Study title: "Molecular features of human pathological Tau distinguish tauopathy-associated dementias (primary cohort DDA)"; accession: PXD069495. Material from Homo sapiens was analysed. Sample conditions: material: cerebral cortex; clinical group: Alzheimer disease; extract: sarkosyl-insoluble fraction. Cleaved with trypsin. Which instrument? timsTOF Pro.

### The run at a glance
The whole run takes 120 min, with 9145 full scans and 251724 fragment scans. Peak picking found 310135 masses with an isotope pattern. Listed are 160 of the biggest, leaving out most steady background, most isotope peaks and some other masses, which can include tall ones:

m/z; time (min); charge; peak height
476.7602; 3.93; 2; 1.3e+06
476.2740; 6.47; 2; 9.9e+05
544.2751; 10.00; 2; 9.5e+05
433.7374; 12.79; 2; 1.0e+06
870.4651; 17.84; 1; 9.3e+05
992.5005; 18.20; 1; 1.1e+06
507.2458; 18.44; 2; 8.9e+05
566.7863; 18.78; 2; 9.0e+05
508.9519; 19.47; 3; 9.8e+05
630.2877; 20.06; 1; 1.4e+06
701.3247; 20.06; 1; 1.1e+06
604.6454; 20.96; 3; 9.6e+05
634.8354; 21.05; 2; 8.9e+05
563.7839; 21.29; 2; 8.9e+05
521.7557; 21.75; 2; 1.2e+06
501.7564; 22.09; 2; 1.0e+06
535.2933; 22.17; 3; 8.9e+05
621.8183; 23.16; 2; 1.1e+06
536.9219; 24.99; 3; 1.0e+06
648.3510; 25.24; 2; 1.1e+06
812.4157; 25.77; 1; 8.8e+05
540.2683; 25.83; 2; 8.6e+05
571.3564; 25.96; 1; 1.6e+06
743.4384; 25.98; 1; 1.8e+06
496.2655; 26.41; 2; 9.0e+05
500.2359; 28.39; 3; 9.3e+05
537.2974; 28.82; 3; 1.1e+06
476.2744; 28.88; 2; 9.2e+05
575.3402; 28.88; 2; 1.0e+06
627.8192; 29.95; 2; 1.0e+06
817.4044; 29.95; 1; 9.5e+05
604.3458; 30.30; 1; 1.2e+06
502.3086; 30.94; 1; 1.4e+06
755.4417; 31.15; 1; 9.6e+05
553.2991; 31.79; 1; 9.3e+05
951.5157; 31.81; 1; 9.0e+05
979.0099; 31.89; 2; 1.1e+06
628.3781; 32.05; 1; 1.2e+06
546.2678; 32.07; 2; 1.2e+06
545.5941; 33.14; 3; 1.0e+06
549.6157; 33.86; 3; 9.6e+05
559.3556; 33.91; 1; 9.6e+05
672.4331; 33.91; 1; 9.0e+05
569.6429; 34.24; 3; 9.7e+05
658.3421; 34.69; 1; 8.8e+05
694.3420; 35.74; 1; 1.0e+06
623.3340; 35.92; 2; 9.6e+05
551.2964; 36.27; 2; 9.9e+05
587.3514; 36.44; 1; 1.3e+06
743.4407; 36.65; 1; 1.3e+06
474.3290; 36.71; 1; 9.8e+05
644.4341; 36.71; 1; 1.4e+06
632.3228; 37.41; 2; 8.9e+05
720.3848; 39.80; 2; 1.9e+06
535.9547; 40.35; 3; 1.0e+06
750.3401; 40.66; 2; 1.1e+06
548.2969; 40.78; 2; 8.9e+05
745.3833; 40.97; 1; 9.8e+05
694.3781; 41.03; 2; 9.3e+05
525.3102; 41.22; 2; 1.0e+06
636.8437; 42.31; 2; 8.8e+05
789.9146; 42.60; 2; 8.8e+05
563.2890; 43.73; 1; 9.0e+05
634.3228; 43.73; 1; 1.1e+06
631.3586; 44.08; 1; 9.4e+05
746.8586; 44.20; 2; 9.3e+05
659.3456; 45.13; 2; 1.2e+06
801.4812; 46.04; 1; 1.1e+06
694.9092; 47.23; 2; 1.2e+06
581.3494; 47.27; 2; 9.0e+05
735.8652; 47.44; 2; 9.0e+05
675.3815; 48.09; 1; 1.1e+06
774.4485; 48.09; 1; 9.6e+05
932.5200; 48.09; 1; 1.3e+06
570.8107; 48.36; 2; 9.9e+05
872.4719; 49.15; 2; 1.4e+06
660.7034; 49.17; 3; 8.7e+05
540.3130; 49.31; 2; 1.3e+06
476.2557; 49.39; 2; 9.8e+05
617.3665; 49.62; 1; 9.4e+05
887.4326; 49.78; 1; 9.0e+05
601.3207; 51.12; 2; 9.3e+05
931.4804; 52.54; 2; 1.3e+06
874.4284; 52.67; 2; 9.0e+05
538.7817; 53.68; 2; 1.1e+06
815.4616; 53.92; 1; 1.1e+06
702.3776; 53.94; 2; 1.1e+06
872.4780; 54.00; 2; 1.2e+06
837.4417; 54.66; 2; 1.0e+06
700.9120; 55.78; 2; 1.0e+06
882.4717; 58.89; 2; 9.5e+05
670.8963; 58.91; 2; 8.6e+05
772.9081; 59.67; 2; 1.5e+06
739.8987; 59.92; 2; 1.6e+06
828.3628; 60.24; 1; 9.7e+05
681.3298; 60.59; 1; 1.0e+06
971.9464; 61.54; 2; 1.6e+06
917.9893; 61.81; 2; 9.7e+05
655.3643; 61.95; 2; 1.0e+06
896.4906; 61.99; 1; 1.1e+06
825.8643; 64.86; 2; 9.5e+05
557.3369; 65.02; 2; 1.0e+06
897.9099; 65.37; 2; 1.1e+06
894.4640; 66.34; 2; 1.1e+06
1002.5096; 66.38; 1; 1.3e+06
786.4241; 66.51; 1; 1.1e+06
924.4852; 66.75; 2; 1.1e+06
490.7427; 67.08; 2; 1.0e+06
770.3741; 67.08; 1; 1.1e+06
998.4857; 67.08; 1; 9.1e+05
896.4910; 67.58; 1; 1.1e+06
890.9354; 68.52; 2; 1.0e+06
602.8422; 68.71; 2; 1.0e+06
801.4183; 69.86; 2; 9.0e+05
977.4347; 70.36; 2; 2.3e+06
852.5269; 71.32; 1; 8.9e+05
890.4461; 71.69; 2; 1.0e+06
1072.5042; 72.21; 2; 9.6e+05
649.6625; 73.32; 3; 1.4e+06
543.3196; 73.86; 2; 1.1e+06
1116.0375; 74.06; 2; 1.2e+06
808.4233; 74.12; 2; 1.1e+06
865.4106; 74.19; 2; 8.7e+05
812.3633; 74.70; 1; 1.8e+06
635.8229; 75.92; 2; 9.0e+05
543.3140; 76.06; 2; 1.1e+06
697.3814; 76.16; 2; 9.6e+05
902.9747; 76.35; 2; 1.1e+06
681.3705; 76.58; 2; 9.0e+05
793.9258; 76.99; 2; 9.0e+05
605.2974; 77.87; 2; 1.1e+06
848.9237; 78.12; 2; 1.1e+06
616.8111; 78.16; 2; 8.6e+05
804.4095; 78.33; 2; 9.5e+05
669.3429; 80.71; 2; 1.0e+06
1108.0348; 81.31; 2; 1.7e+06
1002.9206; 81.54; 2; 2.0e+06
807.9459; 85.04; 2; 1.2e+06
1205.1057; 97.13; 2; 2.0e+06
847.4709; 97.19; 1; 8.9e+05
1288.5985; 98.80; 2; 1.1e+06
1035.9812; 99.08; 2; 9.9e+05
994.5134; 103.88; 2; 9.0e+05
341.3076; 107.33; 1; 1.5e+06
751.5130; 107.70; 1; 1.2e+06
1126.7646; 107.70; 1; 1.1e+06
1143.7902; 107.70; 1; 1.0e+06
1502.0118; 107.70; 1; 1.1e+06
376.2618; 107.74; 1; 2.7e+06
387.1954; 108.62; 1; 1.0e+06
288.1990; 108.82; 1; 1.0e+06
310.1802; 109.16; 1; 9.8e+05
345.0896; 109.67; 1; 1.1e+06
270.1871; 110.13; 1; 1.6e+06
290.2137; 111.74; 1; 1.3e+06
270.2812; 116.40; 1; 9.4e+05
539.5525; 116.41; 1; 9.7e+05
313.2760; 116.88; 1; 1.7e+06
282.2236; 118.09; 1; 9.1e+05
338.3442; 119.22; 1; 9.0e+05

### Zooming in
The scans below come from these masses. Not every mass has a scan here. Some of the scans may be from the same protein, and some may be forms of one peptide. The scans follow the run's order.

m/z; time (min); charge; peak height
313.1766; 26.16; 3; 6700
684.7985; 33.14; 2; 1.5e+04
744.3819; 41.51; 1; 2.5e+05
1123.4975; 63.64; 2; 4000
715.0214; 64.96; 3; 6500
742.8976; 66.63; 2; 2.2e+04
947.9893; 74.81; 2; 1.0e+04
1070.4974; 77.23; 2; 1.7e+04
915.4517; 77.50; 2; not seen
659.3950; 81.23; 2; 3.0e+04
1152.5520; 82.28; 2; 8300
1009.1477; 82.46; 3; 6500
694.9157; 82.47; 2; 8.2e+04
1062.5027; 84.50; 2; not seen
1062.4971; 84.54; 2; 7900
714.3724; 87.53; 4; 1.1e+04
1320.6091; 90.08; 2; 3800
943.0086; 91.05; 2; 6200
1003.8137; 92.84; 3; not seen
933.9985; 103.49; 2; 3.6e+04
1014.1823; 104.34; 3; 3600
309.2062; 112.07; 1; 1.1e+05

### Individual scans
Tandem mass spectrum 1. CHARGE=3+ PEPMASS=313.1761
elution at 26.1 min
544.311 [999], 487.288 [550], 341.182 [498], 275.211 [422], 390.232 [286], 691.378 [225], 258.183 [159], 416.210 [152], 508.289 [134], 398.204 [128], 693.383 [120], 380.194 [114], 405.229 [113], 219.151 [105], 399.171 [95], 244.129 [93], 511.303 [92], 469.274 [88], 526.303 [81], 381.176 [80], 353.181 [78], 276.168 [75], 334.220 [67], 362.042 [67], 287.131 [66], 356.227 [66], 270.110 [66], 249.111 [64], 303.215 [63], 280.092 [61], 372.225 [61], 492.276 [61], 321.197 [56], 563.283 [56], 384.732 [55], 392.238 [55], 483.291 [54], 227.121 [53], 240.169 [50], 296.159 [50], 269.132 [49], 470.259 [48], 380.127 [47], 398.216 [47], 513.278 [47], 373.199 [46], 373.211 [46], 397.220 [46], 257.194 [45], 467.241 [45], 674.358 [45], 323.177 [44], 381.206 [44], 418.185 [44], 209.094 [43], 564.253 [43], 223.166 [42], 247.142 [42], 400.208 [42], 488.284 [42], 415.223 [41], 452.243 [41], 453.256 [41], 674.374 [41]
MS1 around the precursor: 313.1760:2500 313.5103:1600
Peak labels: y2 +KK = 275.211; y3 +D = 390.232; y4 +P = 487.288; y6 +GF = 691.378; b2 +FV = 247.142; y2-NH3 = 258.183; y3-H2O = 372.225; y3-NH3 = 373.211; y4-H2O = 469.274; y4-NH3 = 470.259; y6-NH3 = 674.358; a2 = 219.151; a3 = 276.168; PDK internal = 341.182
Peptide call: FVGFPDKK - 40%; else FVFGPDKK - 20%
The fragments do not clearly separate these candidates.

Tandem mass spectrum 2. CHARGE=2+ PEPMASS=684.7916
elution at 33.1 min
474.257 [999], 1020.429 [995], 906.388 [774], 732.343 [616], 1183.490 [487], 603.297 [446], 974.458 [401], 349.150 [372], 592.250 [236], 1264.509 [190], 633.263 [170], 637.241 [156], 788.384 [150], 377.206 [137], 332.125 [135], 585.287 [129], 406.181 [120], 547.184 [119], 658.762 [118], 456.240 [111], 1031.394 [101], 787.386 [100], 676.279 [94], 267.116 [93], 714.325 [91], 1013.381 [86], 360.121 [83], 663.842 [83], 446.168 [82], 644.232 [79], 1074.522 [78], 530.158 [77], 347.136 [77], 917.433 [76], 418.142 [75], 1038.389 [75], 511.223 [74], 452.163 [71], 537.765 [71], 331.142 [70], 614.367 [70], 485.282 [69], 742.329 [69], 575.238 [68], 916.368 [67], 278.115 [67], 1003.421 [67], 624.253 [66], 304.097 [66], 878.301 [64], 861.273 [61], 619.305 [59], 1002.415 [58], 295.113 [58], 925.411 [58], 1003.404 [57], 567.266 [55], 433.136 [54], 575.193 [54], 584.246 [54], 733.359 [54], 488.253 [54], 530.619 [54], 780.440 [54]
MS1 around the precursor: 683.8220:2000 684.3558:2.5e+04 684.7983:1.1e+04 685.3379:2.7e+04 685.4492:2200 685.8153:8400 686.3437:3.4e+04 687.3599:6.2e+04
Peak labels: y3 +TEK = 377.206; y4 +P = 474.257; y5 +E = 603.297; y6 +E = 732.343; y7 +C[+71.0371] = 906.388; y8 +N = 1020.429; y9 +Y = 1183.490; y9++ = 592.250; b3 +NAY = 349.150; b5 +NC[+71.0371] = 637.241; y5-H2O = 585.287; y6-H2O = 714.325; y8-H2O = 1002.415; y8-NH3 = 1003.404; b3-H2O = 331.142; b3-NH3 = 332.125; b4-NH3 = 446.168; b7-NH3 = 878.301; p-NH3++ = 676.279; YN internal = 278.115; C[+71.0371]E internal = 304.097; NC[+71.0371]E internal = 418.142; C[+71.0371]EE internal = 433.136; YNC[+71.0371] internal = 452.163; NC[+71.0371]EE internal = 547.184; y8-H2O isotope = 1003.421
Peptide call: NAYNC[+71.0371]EEPTEK - 99%

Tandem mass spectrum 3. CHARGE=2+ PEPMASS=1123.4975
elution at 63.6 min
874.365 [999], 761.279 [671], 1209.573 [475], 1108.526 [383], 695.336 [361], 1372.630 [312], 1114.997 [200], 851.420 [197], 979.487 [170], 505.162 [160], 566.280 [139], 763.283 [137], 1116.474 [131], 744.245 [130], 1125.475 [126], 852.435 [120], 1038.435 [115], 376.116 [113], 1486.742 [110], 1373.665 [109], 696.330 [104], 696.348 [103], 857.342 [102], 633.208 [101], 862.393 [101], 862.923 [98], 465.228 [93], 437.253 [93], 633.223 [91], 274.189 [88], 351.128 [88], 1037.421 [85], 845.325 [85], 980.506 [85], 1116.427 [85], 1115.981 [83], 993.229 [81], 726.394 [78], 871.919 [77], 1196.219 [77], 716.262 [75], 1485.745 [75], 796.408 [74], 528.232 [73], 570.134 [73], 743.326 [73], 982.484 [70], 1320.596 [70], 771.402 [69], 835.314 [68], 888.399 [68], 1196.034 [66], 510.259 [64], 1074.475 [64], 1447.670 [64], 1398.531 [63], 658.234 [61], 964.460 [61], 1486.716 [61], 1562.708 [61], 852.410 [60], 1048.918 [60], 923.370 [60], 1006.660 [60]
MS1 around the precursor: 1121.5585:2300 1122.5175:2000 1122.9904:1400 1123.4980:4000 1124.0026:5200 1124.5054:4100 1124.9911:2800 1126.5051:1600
Peak labels: y2 +VR = 274.189; y3 +Y = 437.253; y5 +EE = 695.336; y7 +GV = 851.420; y8 +Q = 979.487; y9 +E = 1108.526; y10 +T = 1209.573; y11 +Y = 1372.630; y12 +I = 1485.745; b3 +MDE = 376.116; b4 +E = 505.162; b5 +Q = 633.223; b6 +Q = 761.279; b7 +I = 874.365; b8 +Y = 1037.421; y14-NH3++ = 862.923; b6-NH3 = 744.245; b7-NH3 = 857.342; p-NH3++ = 1114.997; y12 isotope = 1486.742
Peptide call: MDEEQQIYTEQGVEEYVR - 99%

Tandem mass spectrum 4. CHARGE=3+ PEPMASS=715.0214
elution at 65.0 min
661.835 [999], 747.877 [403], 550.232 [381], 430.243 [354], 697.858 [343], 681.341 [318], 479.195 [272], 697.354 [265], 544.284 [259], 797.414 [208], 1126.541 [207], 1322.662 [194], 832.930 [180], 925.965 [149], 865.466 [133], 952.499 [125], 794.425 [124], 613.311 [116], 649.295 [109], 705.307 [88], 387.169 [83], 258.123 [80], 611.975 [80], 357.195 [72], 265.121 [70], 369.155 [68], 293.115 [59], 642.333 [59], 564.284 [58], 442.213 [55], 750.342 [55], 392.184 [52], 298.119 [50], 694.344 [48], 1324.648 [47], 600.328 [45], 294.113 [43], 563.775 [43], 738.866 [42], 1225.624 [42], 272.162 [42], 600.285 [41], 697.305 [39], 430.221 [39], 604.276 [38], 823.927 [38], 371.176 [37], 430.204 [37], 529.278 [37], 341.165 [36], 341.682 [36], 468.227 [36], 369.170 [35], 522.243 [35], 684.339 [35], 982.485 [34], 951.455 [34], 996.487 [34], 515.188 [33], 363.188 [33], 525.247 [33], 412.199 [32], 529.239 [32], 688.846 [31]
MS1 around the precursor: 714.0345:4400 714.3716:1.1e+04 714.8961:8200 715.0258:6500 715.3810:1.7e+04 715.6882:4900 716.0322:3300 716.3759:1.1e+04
Peak labels: y4 = 430.243; y5 +N = 544.284; y6 +H = 681.341; y7 +I = 794.425; y8 +A = 865.466; y9 +S = 952.499; y10 +C[+71.0371] = 1126.541; y10++ = 563.775; y11 +V = 1225.624; y11++ = 613.311; y12 +P = 1322.662; y12++ = 661.835; y13++ +A = 697.354; y14++ +T = 747.877; y15++ +V = 797.414; y16++ +A = 832.930; y17++ +W = 925.965; b2 +YE = 293.115; b3 +W = 479.195; b4 +A = 550.232; b5 +V = 649.295; b6 +T = 750.342; y13-NH3++ = 688.846; y14-H2O++ = 738.866; y16-H2O++ = 823.927; a2 = 265.121; WA internal = 258.123; AVT internal = 272.162; WAV internal = 357.195; EWA-H2O internal = 369.155; PVC[+71.0371] internal = 371.176; EWA internal = 387.169; APVC[+71.0371] internal = 442.213; PVC[+71.0371]SAI internal = 642.333; y13++ isotope = 697.858
Peptide call: YEWAVTAPVC[+71.0371]SAIHNPTGR - 99%

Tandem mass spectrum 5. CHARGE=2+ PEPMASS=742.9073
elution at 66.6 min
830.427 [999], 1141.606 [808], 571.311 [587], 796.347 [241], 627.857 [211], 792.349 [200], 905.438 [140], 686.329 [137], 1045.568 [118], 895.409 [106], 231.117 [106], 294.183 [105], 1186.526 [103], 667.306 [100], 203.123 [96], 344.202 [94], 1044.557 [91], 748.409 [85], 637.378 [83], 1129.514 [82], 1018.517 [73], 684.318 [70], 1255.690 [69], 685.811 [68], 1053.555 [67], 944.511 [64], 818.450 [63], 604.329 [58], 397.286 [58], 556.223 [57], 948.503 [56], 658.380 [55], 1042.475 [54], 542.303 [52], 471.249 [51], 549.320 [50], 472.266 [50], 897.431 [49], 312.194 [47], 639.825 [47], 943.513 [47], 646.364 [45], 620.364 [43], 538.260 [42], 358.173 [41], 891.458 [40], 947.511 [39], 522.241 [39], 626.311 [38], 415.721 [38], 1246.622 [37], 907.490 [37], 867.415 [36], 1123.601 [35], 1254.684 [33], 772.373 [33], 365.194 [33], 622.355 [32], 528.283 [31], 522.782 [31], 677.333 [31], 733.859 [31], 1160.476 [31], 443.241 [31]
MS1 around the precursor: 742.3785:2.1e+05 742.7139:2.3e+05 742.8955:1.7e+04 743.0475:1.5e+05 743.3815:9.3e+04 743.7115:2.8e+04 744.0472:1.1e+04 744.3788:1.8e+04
Peak labels: y5 = 604.329; y7 +PE = 830.427; y7++ = 415.721; y8 +I = 943.513; y8++ = 472.266; y9 +T = 1044.557; y9++ = 522.782; y10 +P = 1141.606; y10++ = 571.311; y11 +L = 1254.684; y11++ = 627.857; b2 +MV = 231.117; b3 +L = 344.202; b5 +PT = 542.303; y10-H2O = 1123.601; b6-H2O = 637.378; a2 = 203.123; LPT-H2O internal = 294.183; LPT internal = 312.194; PEEEA internal = 556.223; PEEEAK internal = 684.318; y9 isotope = 1045.568
Peptide call: MVLPTIPEEEAKK - 99%

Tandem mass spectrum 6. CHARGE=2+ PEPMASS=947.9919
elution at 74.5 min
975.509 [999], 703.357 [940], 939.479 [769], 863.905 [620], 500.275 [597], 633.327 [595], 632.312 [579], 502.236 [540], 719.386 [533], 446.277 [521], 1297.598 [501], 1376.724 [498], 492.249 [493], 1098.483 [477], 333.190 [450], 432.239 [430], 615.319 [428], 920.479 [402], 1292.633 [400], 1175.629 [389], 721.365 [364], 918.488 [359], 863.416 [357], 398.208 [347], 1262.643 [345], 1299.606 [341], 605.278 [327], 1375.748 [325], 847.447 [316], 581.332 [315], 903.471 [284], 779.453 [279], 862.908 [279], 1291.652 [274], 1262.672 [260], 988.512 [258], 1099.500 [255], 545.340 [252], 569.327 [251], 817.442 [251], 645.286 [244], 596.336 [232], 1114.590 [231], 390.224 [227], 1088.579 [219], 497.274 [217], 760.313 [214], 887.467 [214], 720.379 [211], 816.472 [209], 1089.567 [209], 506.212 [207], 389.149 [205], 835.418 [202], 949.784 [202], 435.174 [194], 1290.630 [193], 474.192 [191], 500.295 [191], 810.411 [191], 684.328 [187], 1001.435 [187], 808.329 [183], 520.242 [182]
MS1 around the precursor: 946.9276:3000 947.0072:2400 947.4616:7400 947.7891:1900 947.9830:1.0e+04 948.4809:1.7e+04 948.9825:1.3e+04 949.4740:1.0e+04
Peak labels: y3 +ASR = 333.190; y4 +I = 446.277; y5 +V = 545.340; y6 +C[+71.0371] = 719.386; y7 +Q = 847.447; y8 +A = 918.488; y9 +G = 975.509; y10 +L = 1088.579; y11 +S = 1175.629; y12 +S = 1262.643; y13 +L = 1375.748; b5 = 520.242; b6 +L = 633.327; b9 +SSL = 920.479; b4-H2O = 389.149; b5-H2O = 502.236; b6-CH4SO = 569.327; b6-H2O = 615.319; a5 = 492.249; p-NH3++ = 939.479
Peptide call: GM[+15.9949]TTLLSSLGAQC[+71.0371]VIASR - 99%
Likely co-fragmented peptide: AVC[+71.0371]M[+15.9949]LSNTTAIAEAWAR, 2+, precursor 947.96. Ions: y3 = 432.239; b5 = 605.278; y5 = 632.312; y6 = 703.357; y10 = 1089.567

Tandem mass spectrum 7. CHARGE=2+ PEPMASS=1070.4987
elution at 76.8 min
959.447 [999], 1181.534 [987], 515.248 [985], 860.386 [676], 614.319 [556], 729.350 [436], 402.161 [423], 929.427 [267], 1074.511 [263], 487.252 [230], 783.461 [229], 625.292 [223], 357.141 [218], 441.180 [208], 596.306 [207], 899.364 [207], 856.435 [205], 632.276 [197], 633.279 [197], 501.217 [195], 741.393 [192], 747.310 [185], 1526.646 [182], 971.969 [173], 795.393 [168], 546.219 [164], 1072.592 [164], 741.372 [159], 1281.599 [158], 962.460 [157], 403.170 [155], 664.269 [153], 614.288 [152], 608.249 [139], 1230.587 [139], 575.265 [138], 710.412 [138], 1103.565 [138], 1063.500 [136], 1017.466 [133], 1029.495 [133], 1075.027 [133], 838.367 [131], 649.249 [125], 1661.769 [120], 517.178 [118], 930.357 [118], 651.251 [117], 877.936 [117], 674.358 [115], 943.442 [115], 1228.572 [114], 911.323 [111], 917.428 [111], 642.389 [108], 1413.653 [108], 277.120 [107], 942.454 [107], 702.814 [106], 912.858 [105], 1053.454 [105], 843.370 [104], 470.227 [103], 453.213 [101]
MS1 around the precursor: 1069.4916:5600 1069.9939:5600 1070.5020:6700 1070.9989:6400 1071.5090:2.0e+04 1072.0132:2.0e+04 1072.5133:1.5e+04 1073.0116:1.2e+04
Peak labels: y7 = 899.364; y10 +PGK = 1181.534; y13 +DMV = 1526.646; b5 = 402.161; b6 +I = 515.248; b7 +V = 614.319; b8 +D = 729.350; b9 +M = 860.386; b10 +V = 959.447; b7-H2O = 596.306; a6 = 487.252
Peptide call: SGDAAIVDMVPGKPM[+15.9949]C[+71.0371]VESF - 50%; else SGDAAIVDMVPGKP[+15.9949]MC[+71.0371]VESF - 15%; else SGDAAIVDMVP[+15.9949]GKPMC[+71.0371]VESF - 10%
Positional isomers that this scan does not fully resolve.

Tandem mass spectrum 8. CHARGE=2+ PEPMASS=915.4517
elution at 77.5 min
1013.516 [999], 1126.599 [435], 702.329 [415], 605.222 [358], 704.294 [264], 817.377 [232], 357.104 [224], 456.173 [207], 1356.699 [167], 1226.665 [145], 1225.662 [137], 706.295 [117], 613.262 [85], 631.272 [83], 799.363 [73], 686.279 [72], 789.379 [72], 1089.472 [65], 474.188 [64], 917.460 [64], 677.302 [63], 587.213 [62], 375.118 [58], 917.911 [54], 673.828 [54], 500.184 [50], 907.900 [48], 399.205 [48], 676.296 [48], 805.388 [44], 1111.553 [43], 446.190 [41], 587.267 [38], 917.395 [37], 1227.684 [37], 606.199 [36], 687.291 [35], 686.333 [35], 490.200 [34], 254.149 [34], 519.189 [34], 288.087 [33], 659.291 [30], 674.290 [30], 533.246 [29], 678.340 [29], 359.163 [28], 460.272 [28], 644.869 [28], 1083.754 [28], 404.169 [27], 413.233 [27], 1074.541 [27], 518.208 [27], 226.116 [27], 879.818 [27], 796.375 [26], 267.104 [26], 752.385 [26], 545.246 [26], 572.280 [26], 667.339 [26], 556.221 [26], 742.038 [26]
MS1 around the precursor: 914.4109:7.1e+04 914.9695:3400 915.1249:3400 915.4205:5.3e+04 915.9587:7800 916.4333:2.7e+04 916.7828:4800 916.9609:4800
Peak labels: y6 = 702.329; y9 +PTI = 1013.516; y10 +L = 1126.599; y11 +V = 1225.662; y12 +M = 1356.699; b3 +DGD = 288.087; b4 +S = 375.118; b5 +V = 474.188; b6 +M = 605.222; b7 +V = 704.294; b8 +L = 817.377; y5-H2O = 587.267; b4-H2O = 357.104; b5-H2O = 456.173; b6-H2O = 587.213; b7-H2O = 686.279; b8-H2O = 799.363; a5 = 446.190; a7 = 676.296; a8 = 789.379; PEEEA internal = 556.221; y11 isotope = 1226.665
Peptide call: DGDSVMVLPTIPEEEAK - 90%

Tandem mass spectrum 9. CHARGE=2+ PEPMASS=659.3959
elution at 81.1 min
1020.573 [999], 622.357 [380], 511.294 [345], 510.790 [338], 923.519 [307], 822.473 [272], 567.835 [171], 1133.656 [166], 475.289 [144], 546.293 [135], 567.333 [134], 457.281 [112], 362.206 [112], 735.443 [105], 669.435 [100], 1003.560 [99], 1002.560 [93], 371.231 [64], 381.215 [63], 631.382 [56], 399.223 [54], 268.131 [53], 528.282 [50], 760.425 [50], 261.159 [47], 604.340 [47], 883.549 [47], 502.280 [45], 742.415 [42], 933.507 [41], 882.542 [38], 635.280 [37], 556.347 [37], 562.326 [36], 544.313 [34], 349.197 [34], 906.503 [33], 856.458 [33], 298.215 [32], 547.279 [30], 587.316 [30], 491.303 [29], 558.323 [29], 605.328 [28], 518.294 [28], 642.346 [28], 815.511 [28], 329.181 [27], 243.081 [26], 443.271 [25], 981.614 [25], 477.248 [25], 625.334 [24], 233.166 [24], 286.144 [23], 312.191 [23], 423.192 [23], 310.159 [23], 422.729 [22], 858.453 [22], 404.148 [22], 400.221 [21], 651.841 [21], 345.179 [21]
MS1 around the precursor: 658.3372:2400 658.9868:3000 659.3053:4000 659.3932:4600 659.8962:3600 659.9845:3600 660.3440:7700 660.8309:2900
Peak labels: y2 +NK = 261.159; y3 +T = 362.206; y4 +L = 475.289; y5 +F = 622.357; y6 +I = 735.443; y7 +S = 822.473; y8 +T = 923.519; y9 +P = 1020.573; y9++ = 510.790; y10 +L = 1133.656; y10++ = 567.333; b3 +AIL = 298.215; y3-NH3 = 345.179; y4-H2O = 457.281; y5-H2O = 604.340; y5-NH3 = 605.328; y8-NH3 = 906.503; y9-H2O = 1002.560; y9-NH3++ = 502.280; y10-H2O++ = 558.323; LPT internal = 312.191; LTN internal = 329.181; LPTS internal = 399.223; PTSIF internal = 546.293; y9++ isotope = 511.294; y10++ isotope = 567.835; y9-H2O isotope = 1003.560
Peptide call: AILPTSIFLTNK - 99%

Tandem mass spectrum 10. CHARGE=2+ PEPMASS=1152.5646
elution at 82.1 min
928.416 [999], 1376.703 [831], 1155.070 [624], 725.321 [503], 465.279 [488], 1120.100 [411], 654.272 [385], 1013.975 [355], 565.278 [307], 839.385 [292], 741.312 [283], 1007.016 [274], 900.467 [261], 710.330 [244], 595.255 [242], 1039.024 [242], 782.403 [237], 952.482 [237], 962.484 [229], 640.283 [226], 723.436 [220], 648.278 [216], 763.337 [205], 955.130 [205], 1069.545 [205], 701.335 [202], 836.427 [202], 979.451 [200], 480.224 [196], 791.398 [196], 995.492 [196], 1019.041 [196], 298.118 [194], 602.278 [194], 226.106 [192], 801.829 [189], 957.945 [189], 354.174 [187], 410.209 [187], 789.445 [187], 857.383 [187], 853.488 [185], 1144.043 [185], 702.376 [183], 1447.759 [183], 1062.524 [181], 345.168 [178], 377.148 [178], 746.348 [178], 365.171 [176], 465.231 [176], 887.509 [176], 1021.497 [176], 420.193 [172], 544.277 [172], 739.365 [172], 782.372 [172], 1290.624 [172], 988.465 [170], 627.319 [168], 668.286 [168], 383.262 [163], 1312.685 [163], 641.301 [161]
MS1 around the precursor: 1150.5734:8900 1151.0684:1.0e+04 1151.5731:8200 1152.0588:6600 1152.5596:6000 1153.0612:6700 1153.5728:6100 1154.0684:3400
Peak labels: y6 = 654.272; y7 +A = 725.321; y13 = 1376.703; y14 +A = 1447.759; y19++ = 1021.497; b4 = 465.231; b7 +C[+71.0371]AF = 857.383; b8 +A = 928.416; y20-NH3++ = 1062.524; b7-H2O = 839.385; p-NH3++ = 1144.043; TTC[+71.0371] internal = 377.148
Peptide call: YVTTC[+71.0371]AFAPNTLLLATGSM[+15.9949]DK - 90%

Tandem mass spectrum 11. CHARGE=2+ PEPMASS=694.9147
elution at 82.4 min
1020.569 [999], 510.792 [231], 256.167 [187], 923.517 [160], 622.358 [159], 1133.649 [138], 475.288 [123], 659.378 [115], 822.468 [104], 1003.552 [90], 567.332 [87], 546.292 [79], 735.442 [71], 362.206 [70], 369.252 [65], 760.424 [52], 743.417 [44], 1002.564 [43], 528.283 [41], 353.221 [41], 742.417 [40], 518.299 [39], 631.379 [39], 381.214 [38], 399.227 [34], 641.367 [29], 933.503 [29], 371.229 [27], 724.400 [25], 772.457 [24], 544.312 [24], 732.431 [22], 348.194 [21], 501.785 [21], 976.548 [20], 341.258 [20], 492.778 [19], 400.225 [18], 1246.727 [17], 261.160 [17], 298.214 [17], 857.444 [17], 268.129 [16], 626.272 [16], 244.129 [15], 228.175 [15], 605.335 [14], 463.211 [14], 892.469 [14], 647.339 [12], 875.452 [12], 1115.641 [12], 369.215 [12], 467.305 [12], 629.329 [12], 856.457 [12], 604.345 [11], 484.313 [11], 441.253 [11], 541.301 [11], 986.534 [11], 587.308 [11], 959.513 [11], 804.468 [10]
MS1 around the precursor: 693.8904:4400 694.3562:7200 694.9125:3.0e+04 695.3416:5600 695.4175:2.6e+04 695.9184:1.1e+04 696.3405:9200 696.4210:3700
Against scan 9, the neutral mass is about 71.04 Da heavier. Recurring here: scan 9's y5, y6, y7, y8, y9, y9++, y10 and y10++. Moved by the same mass: that scan's b3 to 369.252 (b4 here).
Peak labels: y2 +NK = 261.160; y3 +T = 362.206; y4 +L = 475.288; y5 +F = 622.358; y6 +I = 735.442; y7 +S = 822.468; y8 +T = 923.517; y9 +P = 1020.569; y9++ = 510.792; y10 +L = 1133.649; y10++ = 567.332; y11 +I = 1246.727; b3 +AAI = 256.167; b4 +L = 369.252; y2-NH3 = 244.129; y5-H2O = 604.345; y5-NH3 = 605.335; y7-H2O = 804.468; y9-H2O = 1002.564; y9-NH3 = 1003.552; y9-H2O++ = 501.785; y10-H2O = 1115.641; a3 = 228.175; a4 = 341.258; AIL internal = 298.214; SIF internal = 348.194; LPTS internal = 399.227; PTSIF internal = 546.292; PTSIFL internal = 659.378
Peptide call: AAILPTSIFLTNK - 99%

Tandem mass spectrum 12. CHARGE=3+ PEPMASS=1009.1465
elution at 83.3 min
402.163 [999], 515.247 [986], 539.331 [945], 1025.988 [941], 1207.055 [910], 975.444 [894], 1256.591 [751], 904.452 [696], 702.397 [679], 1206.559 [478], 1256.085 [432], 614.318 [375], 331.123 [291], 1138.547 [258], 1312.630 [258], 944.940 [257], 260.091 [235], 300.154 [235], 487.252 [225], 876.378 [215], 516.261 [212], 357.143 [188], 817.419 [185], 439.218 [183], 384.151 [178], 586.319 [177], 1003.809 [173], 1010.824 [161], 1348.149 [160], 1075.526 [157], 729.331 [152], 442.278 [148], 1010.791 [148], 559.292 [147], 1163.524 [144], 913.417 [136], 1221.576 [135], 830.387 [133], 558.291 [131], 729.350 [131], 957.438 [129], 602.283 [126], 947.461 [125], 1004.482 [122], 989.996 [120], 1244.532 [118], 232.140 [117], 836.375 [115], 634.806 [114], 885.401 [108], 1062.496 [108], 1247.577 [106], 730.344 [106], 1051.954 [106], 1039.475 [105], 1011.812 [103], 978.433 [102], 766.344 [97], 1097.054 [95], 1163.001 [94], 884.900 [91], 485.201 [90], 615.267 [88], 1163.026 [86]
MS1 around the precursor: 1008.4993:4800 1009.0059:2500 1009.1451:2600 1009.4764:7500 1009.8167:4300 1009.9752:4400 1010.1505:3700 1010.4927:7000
Peak labels: y2 +GR = 232.140; y4 +PL = 442.278; y5 +P = 539.331; y6 +Y = 702.397; y7 +D = 817.419; y8 +S = 904.452; y10 +SF = 1138.547; y14++ = 836.375; y15++ +P = 884.900; y18++ +PGK = 1025.988; y19++ +V = 1075.526; y21++ +DM[+15.9949] = 1206.559; y22++ +V = 1256.085; y23++ +I = 1312.630; y24++ +A = 1348.149; b3 +SGD = 260.091; b4 +A = 331.123; b5 +A = 402.163; b6 +I = 515.247; b7 +V = 614.318; b8 +D = 729.350; b9 +M[+15.9949] = 876.378; b10 +V = 975.444; b16++ = 830.387; y22-NH3++ = 1247.577; b5-H2O = 384.151; b10-H2O = 957.438; a6 = 487.252; a7 = 586.319; y15++ isotope = 885.401; y21++ isotope = 1207.055; y22++ isotope = 1256.591
Peptide call: SGDAAIVDM[+15.9949]VPGKPMC[+71.0371]VESFSDYPPLGR - 99%

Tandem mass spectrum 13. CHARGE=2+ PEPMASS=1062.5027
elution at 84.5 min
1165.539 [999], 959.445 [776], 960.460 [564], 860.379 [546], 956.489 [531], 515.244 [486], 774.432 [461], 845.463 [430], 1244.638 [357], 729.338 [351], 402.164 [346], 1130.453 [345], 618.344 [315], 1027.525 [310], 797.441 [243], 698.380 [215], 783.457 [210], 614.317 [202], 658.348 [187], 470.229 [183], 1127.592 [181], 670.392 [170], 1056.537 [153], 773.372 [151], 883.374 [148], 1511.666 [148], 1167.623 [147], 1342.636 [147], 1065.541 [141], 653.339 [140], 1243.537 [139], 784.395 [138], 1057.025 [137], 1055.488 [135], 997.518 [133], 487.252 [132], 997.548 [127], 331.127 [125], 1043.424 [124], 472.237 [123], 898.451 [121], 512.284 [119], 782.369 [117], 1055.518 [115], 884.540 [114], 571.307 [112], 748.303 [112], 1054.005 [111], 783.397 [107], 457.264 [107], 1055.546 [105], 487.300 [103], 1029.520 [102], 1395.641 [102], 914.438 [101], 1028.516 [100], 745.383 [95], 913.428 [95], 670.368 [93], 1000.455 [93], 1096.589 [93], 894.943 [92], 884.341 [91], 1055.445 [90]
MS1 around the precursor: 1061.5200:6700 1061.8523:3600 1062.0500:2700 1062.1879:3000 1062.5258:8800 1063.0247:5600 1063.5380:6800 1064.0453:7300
Relative to scan 12, the neutral mass is about 901.43 Da lighter. Shared peaks include that scan's b4, b5, b6, b7 and b8.
Peak labels: y7 = 883.374; y10 +PGK = 1165.539; y12 +MV = 1395.641; b4 = 331.127; b5 +A = 402.164; b6 +I = 515.244; b7 +V = 614.317; b8 +D = 729.338; b9 +M = 860.379; b10 +V = 959.445; a6 = 487.252
Peptide call: SGDAAIVDMVPGKPMC[+71.0371]VESF - 90%

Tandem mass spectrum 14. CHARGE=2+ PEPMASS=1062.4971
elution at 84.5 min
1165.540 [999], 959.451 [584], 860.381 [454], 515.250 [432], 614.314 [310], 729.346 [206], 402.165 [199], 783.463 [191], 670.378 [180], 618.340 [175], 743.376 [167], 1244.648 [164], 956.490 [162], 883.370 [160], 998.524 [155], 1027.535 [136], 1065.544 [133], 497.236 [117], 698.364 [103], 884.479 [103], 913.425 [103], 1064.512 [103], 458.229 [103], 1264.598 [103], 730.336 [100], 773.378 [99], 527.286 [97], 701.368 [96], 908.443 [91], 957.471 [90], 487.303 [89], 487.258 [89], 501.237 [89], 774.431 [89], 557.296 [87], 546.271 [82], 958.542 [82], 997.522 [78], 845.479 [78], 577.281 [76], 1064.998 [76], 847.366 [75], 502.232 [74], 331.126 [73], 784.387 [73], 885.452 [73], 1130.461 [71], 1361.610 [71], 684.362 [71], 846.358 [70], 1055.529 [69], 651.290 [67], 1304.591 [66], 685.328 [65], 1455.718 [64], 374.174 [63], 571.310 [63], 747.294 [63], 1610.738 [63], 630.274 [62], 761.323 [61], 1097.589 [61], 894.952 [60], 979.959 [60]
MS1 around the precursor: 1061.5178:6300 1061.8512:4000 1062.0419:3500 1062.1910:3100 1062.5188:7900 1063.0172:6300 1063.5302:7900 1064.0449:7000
Same precursor as scan 13 and at about the same time. Recurring here: scan 13's b5, b6, b7, b8, b9, b10, y7 and y10.
Peak labels: y7 = 883.370; y10 +PGK = 1165.540; y11 +V = 1264.598; b4 = 331.126; b5 +A = 402.165; b6 +I = 515.250; b7 +V = 614.314; b8 +D = 729.346; b9 +M = 860.381; b10 +V = 959.451; b19++ = 979.959; b6-H2O = 497.236
Peptide call: SGDAAIVDMVPGKPMC[+71.0371]VESF - 90%

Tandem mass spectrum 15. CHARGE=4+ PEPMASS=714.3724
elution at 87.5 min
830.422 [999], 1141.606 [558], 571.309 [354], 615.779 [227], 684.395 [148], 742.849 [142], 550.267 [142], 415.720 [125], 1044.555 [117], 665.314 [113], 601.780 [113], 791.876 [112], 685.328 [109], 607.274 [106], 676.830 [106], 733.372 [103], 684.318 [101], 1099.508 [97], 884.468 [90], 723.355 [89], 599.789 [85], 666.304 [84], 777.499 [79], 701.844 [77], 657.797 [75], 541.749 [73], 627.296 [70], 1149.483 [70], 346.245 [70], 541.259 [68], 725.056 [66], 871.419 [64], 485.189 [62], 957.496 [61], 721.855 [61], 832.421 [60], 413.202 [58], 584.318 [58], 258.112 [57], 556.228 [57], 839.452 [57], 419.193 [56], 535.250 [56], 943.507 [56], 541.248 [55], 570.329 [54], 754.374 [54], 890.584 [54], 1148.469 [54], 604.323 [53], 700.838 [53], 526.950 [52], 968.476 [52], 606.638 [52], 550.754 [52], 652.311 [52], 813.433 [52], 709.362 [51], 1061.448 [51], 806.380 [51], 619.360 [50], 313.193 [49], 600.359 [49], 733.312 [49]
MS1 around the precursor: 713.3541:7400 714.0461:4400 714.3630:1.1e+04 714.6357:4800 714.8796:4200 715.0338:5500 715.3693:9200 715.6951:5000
Against scan 5, the neutral mass is about 1369.66 Da heavier. Recurring here: scan 5's y5, y7, y7++, y8, y9, y10 and y10++.
Peak labels: y3 +AKK = 346.245; y5 +EE = 604.323; y6 +E = 733.372; y7 +P = 830.422; y7++ = 415.720; y8 +I = 943.507; y9 +T = 1044.555; y10 +P = 1141.606; y10++ = 571.309; y16-H2O++ = 884.468; b12-H2O++ = 627.296; b13-H2O++ = 676.830; b15-H2O++ = 791.876; TPVD internal = 413.202; PEEE internal = 485.189; PEEEA internal = 556.228; PEEEAK internal = 684.318
Peptide call: VATPVDWKDGDSVMVLPTIPEEEAKK - 90%

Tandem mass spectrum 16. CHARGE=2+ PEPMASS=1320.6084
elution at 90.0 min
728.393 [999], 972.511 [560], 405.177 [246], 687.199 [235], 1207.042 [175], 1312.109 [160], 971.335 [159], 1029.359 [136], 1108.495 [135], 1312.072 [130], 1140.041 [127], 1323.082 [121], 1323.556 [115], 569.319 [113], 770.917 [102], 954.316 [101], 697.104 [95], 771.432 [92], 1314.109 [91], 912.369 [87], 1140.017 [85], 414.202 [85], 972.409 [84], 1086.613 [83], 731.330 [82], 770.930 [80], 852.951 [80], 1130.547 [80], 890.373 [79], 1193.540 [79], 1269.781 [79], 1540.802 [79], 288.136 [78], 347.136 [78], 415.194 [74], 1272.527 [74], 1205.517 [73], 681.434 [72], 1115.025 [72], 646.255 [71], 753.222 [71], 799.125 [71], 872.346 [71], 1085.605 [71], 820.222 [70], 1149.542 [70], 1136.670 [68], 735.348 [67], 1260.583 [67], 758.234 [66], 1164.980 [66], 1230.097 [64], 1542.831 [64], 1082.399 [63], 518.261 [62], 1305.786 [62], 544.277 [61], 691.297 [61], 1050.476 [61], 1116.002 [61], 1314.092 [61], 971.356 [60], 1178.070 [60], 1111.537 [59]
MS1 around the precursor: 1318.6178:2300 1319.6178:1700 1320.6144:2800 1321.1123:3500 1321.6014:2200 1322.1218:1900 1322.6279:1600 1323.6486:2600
Peak labels: y3 +DDR = 405.177; y4 +I = 518.261; y6 +PI = 728.393; y8 +PF = 972.511; y9 +L = 1085.605; y13++ = 770.917; y19++ = 1149.542; b4 = 414.202; b6 +YN = 691.297; b8 +C[+47.9847]E = 971.335; b8-NH3 = 954.316; p-NH3++ = 1312.109; y9 isotope = 1086.613
Peptide call: DINAYNC[+47.9847]EEPTEKLPFPIIDDR - 40%

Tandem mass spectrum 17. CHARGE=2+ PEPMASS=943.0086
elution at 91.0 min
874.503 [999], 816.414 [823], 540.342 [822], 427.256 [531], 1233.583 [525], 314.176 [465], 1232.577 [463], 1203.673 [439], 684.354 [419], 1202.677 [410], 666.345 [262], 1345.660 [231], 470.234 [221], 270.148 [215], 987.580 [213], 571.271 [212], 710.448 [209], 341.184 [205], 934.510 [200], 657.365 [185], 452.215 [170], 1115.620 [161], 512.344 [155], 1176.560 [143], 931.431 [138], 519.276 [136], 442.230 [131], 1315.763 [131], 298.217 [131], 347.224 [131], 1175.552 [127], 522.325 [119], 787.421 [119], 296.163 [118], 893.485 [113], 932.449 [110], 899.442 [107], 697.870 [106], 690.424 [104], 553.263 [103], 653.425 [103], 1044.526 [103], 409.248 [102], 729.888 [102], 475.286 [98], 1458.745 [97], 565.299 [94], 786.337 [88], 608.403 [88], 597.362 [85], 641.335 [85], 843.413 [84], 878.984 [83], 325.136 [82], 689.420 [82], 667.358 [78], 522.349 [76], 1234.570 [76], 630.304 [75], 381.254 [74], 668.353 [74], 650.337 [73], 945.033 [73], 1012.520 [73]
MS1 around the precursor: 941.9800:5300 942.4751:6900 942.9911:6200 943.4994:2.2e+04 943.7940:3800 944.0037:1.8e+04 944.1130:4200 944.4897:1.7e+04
Peak labels: y4 = 519.276; y7 +PAE = 816.414; y8 +D = 931.431; y9 +L = 1044.526; y10 +M = 1175.552; y11 +G = 1232.577; y12 +L = 1345.660; y13 +L = 1458.745; y13++ = 729.888; b3 +ELA = 314.176; b4 +I = 427.256; b5 +L = 540.342; b6 +L = 653.425; b7 +G = 710.448; y5-H2O = 630.304; b3-H2O = 296.163; b4-H2O = 409.248; b5-H2O = 522.325; a5 = 512.344; y10 isotope = 1176.560; y11 isotope = 1233.583
Peptide call: ELAILLGMLDPAEKDEK - 99%
Likely co-fragmented peptide: TPAAETLSQLGQTLQSLK, 2+, precursor 943.52. Ions: b3 = 270.148; b4 = 341.184; y4 = 475.286; b6 = 571.271; b7 = 684.354; y6 = 689.420; y8 = 874.503; b9 = 899.442; y9 = 987.580; y11 = 1202.677; y12 = 1315.763

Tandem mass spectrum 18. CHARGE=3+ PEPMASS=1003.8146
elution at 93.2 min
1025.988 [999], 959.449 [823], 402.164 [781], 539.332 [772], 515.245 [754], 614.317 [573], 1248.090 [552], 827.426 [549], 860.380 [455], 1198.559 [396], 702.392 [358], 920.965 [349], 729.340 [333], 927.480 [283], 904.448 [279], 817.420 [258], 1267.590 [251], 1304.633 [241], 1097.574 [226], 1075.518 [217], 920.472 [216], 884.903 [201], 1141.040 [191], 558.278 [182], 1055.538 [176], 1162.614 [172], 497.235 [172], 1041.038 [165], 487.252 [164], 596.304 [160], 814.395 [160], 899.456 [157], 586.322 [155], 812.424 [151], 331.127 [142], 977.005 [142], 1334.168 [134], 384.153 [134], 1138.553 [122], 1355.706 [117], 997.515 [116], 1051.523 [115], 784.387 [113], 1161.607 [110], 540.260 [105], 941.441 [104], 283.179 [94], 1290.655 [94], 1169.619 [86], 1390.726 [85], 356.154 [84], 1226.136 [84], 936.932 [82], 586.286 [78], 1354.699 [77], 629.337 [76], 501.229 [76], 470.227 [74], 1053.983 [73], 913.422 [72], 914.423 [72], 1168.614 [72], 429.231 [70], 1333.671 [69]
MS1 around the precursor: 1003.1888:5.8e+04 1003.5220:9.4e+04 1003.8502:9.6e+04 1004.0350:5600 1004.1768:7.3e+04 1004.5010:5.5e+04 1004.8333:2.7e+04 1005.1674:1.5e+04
Against scan 12, the neutral mass is about 16.00 Da lighter. The peaks in common include scan 12's y5, y6, y7, y8, y10, y15++, y18++ and y19++. Moved by the same mass, divided by the ion's charge: scan 12's b9 to 860.380, b10 to 959.449, y21++ to 1198.559, y22++ to 1248.090, y23++ to 1304.633.
Peak labels: y5 = 539.332; y6 +Y = 702.392; y7 +D = 817.420; y8 +S = 904.448; y9 +F = 1051.523; y10 +S = 1138.553; y11 +E = 1267.590; y15++ = 884.903; y18++ +PGK = 1025.988; y19++ +V = 1075.518; y20++ +M = 1141.040; y21++ +D = 1198.559; y22++ +V = 1248.090; y23++ +I = 1304.633; b4 = 331.127; b5 +A = 402.164; b6 +I = 515.245; b7 +V = 614.317; b8 +D = 729.340; b9 +M = 860.380; b10 +V = 959.449; b5-H2O = 384.153; b6-H2O = 497.235; b7-H2O = 596.304; b10-H2O = 941.441; a6 = 487.252; a7 = 586.322
Peptide call: SGDAAIVDMVPGKPMC[+71.0371]VESFSDYPPLGR - 99%
Likely co-fragmented peptide: VELSEQQLQLWPSDVDKLSPTDNLPR, 3+, precursor 1003.19. Ions: b4 = 429.231; b5 = 558.278; y7 = 812.424; b7 = 814.395; y8 = 899.456; b8 = 927.480; b9 = 1055.538; b10 = 1168.614; b11 = 1354.699

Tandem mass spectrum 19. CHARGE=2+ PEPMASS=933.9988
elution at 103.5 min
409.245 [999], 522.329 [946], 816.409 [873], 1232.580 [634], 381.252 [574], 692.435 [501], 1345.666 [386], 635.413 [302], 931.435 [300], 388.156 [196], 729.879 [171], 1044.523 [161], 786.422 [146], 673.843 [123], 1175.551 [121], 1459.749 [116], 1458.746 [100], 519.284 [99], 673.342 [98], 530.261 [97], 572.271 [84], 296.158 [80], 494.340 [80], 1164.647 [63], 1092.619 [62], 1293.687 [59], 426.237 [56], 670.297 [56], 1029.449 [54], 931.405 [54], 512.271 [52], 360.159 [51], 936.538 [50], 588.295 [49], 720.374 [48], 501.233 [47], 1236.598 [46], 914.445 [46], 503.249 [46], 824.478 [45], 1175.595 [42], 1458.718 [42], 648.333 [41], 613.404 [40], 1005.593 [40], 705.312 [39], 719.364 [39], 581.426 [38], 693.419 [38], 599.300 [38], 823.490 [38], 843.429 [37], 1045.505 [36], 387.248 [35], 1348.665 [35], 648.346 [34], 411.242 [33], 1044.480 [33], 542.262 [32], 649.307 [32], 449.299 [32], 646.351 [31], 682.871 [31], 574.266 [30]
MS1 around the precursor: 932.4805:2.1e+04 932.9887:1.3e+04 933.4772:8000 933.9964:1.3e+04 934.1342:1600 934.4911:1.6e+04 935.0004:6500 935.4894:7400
Compared with scan 17, this peptide measures about 18.02 Da lighter. Recurring here: that scan's y7, y8, y9, y10, y11, y12, y13 and y13++. Shifted by that mass: that scan's b3 to 296.158, b4 to 409.245, b5 to 522.329, b6 to 635.413, b7 to 692.435.
Peak labels: y4 = 519.284; y6 +AE = 719.364; y7 +P = 816.409; y8 +D = 931.435; y9 +L = 1044.523; y10 +M = 1175.551; y10++ = 588.295; y11 +G = 1232.580; y12 +L = 1345.666; y12++ = 673.342; y13 +L = 1458.746; y13++ = 729.879; y14++ +I = 786.422; b3 +E[-18.0106]LA = 296.158; b4 +I = 409.245; b5 +L = 522.329; b6 +L = 635.413; b7 +G = 692.435; b8 +M = 823.490; a4 = 381.252; MLD internal = 360.159; PAEK internal = 426.237; y12++ isotope = 673.843; y13 isotope = 1459.749
Peptide call: E[-18.0106]LAILLGMLDPAEKDEK - 85%

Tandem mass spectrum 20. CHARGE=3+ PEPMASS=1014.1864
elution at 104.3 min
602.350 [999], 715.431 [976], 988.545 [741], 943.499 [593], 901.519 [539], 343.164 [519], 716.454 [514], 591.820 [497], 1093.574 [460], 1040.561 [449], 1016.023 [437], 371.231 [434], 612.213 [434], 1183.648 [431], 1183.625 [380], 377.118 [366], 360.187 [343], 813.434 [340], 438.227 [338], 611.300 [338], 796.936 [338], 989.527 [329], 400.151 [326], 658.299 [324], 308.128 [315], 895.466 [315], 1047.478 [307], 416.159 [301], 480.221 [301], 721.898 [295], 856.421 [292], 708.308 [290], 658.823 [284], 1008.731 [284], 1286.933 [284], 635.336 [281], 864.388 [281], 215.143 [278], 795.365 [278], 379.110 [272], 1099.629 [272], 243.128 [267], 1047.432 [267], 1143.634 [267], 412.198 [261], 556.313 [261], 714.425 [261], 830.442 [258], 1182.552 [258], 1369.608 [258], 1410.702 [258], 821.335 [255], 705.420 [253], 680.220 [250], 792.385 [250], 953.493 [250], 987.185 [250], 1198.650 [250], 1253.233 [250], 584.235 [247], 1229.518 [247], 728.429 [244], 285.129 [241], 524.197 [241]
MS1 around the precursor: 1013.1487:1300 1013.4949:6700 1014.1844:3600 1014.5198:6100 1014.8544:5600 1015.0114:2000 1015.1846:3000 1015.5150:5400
Peak labels: none
Peptide call: none found

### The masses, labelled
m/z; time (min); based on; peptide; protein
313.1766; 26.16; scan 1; FVGFPDKK (only a guess); HAPLN1, if the peptide is right
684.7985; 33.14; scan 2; NAYNC[+71.0371]EEPTEK; PRDX6
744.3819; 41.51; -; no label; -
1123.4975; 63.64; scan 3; MDEEQQIYTEQGVEEYVR; NT5C1A
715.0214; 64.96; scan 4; YEWAVTAPVC[+71.0371]SAIHNPTGR; PRMT5
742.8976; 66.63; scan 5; MVLPTIPEEEAKK; PRDX6
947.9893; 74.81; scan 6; GM[+15.9949]TTLLSSLGAQC[+71.0371]VIASR; DECR1
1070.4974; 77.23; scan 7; SGDAAIVDMVPGKPM[+15.9949]C[+71.0371]VESF (uncertain); EEF1A1 (or a close relative), if the peptide is right
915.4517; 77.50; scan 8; DGDSVMVLPTIPEEEAK; PRDX6
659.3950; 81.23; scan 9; AILPTSIFLTNK; PRMT5
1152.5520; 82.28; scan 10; YVTTC[+71.0371]AFAPNTLLLATGSM[+15.9949]DK; WDSUB1
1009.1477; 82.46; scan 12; SGDAAIVDM[+15.9949]VPGKPMC[+71.0371]VESFSDYPPLGR; EEF1A1 (or a close relative)
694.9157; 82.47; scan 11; AAILPTSIFLTNK; PRMT5
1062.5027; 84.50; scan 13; SGDAAIVDMVPGKPMC[+71.0371]VESF; EEF1A1 (or a close relative)
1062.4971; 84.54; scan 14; SGDAAIVDMVPGKPMC[+71.0371]VESF; EEF1A1 (or a close relative)
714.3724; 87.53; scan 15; VATPVDWKDGDSVMVLPTIPEEEAKK; PRDX6
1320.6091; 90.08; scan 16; DINAYNC[+47.9847]EEPTEKLPFPIIDDR (only a guess); PRDX6, if the peptide is right
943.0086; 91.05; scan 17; ELAILLGMLDPAEKDEK; PRDX6
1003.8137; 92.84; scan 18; SGDAAIVDMVPGKPMC[+71.0371]VESFSDYPPLGR; EEF1A1 (or a close relative)
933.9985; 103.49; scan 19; E[-18.0106]LAILLGMLDPAEKDEK; PRDX6
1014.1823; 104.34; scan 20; no label; -
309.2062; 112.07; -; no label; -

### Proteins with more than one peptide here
- Scans 2, 5, 8, 15, 17 and 19: 5 peptides of Peroxiredoxin-6 (PRDX6, P30041). These scans cover residues 87-97, 109-125 and 175-200 of its 224 residues. Scan 16 may belong here too.
- Scans 4, 9 and 11: 3 peptides of Protein arginine N-methyltransferase 5 (PRMT5, O14744). These scans cover residues 228-240 and 613-631 of its 637 residues.
- Scans 12, 13, 14 and 18: 2 peptides of Elongation factor 1-alpha 1 (EEF1A1, P68104). These scans cover residues 396-423 of its 462 residues. Each could also come from a close relative. Scan 7 may belong here too.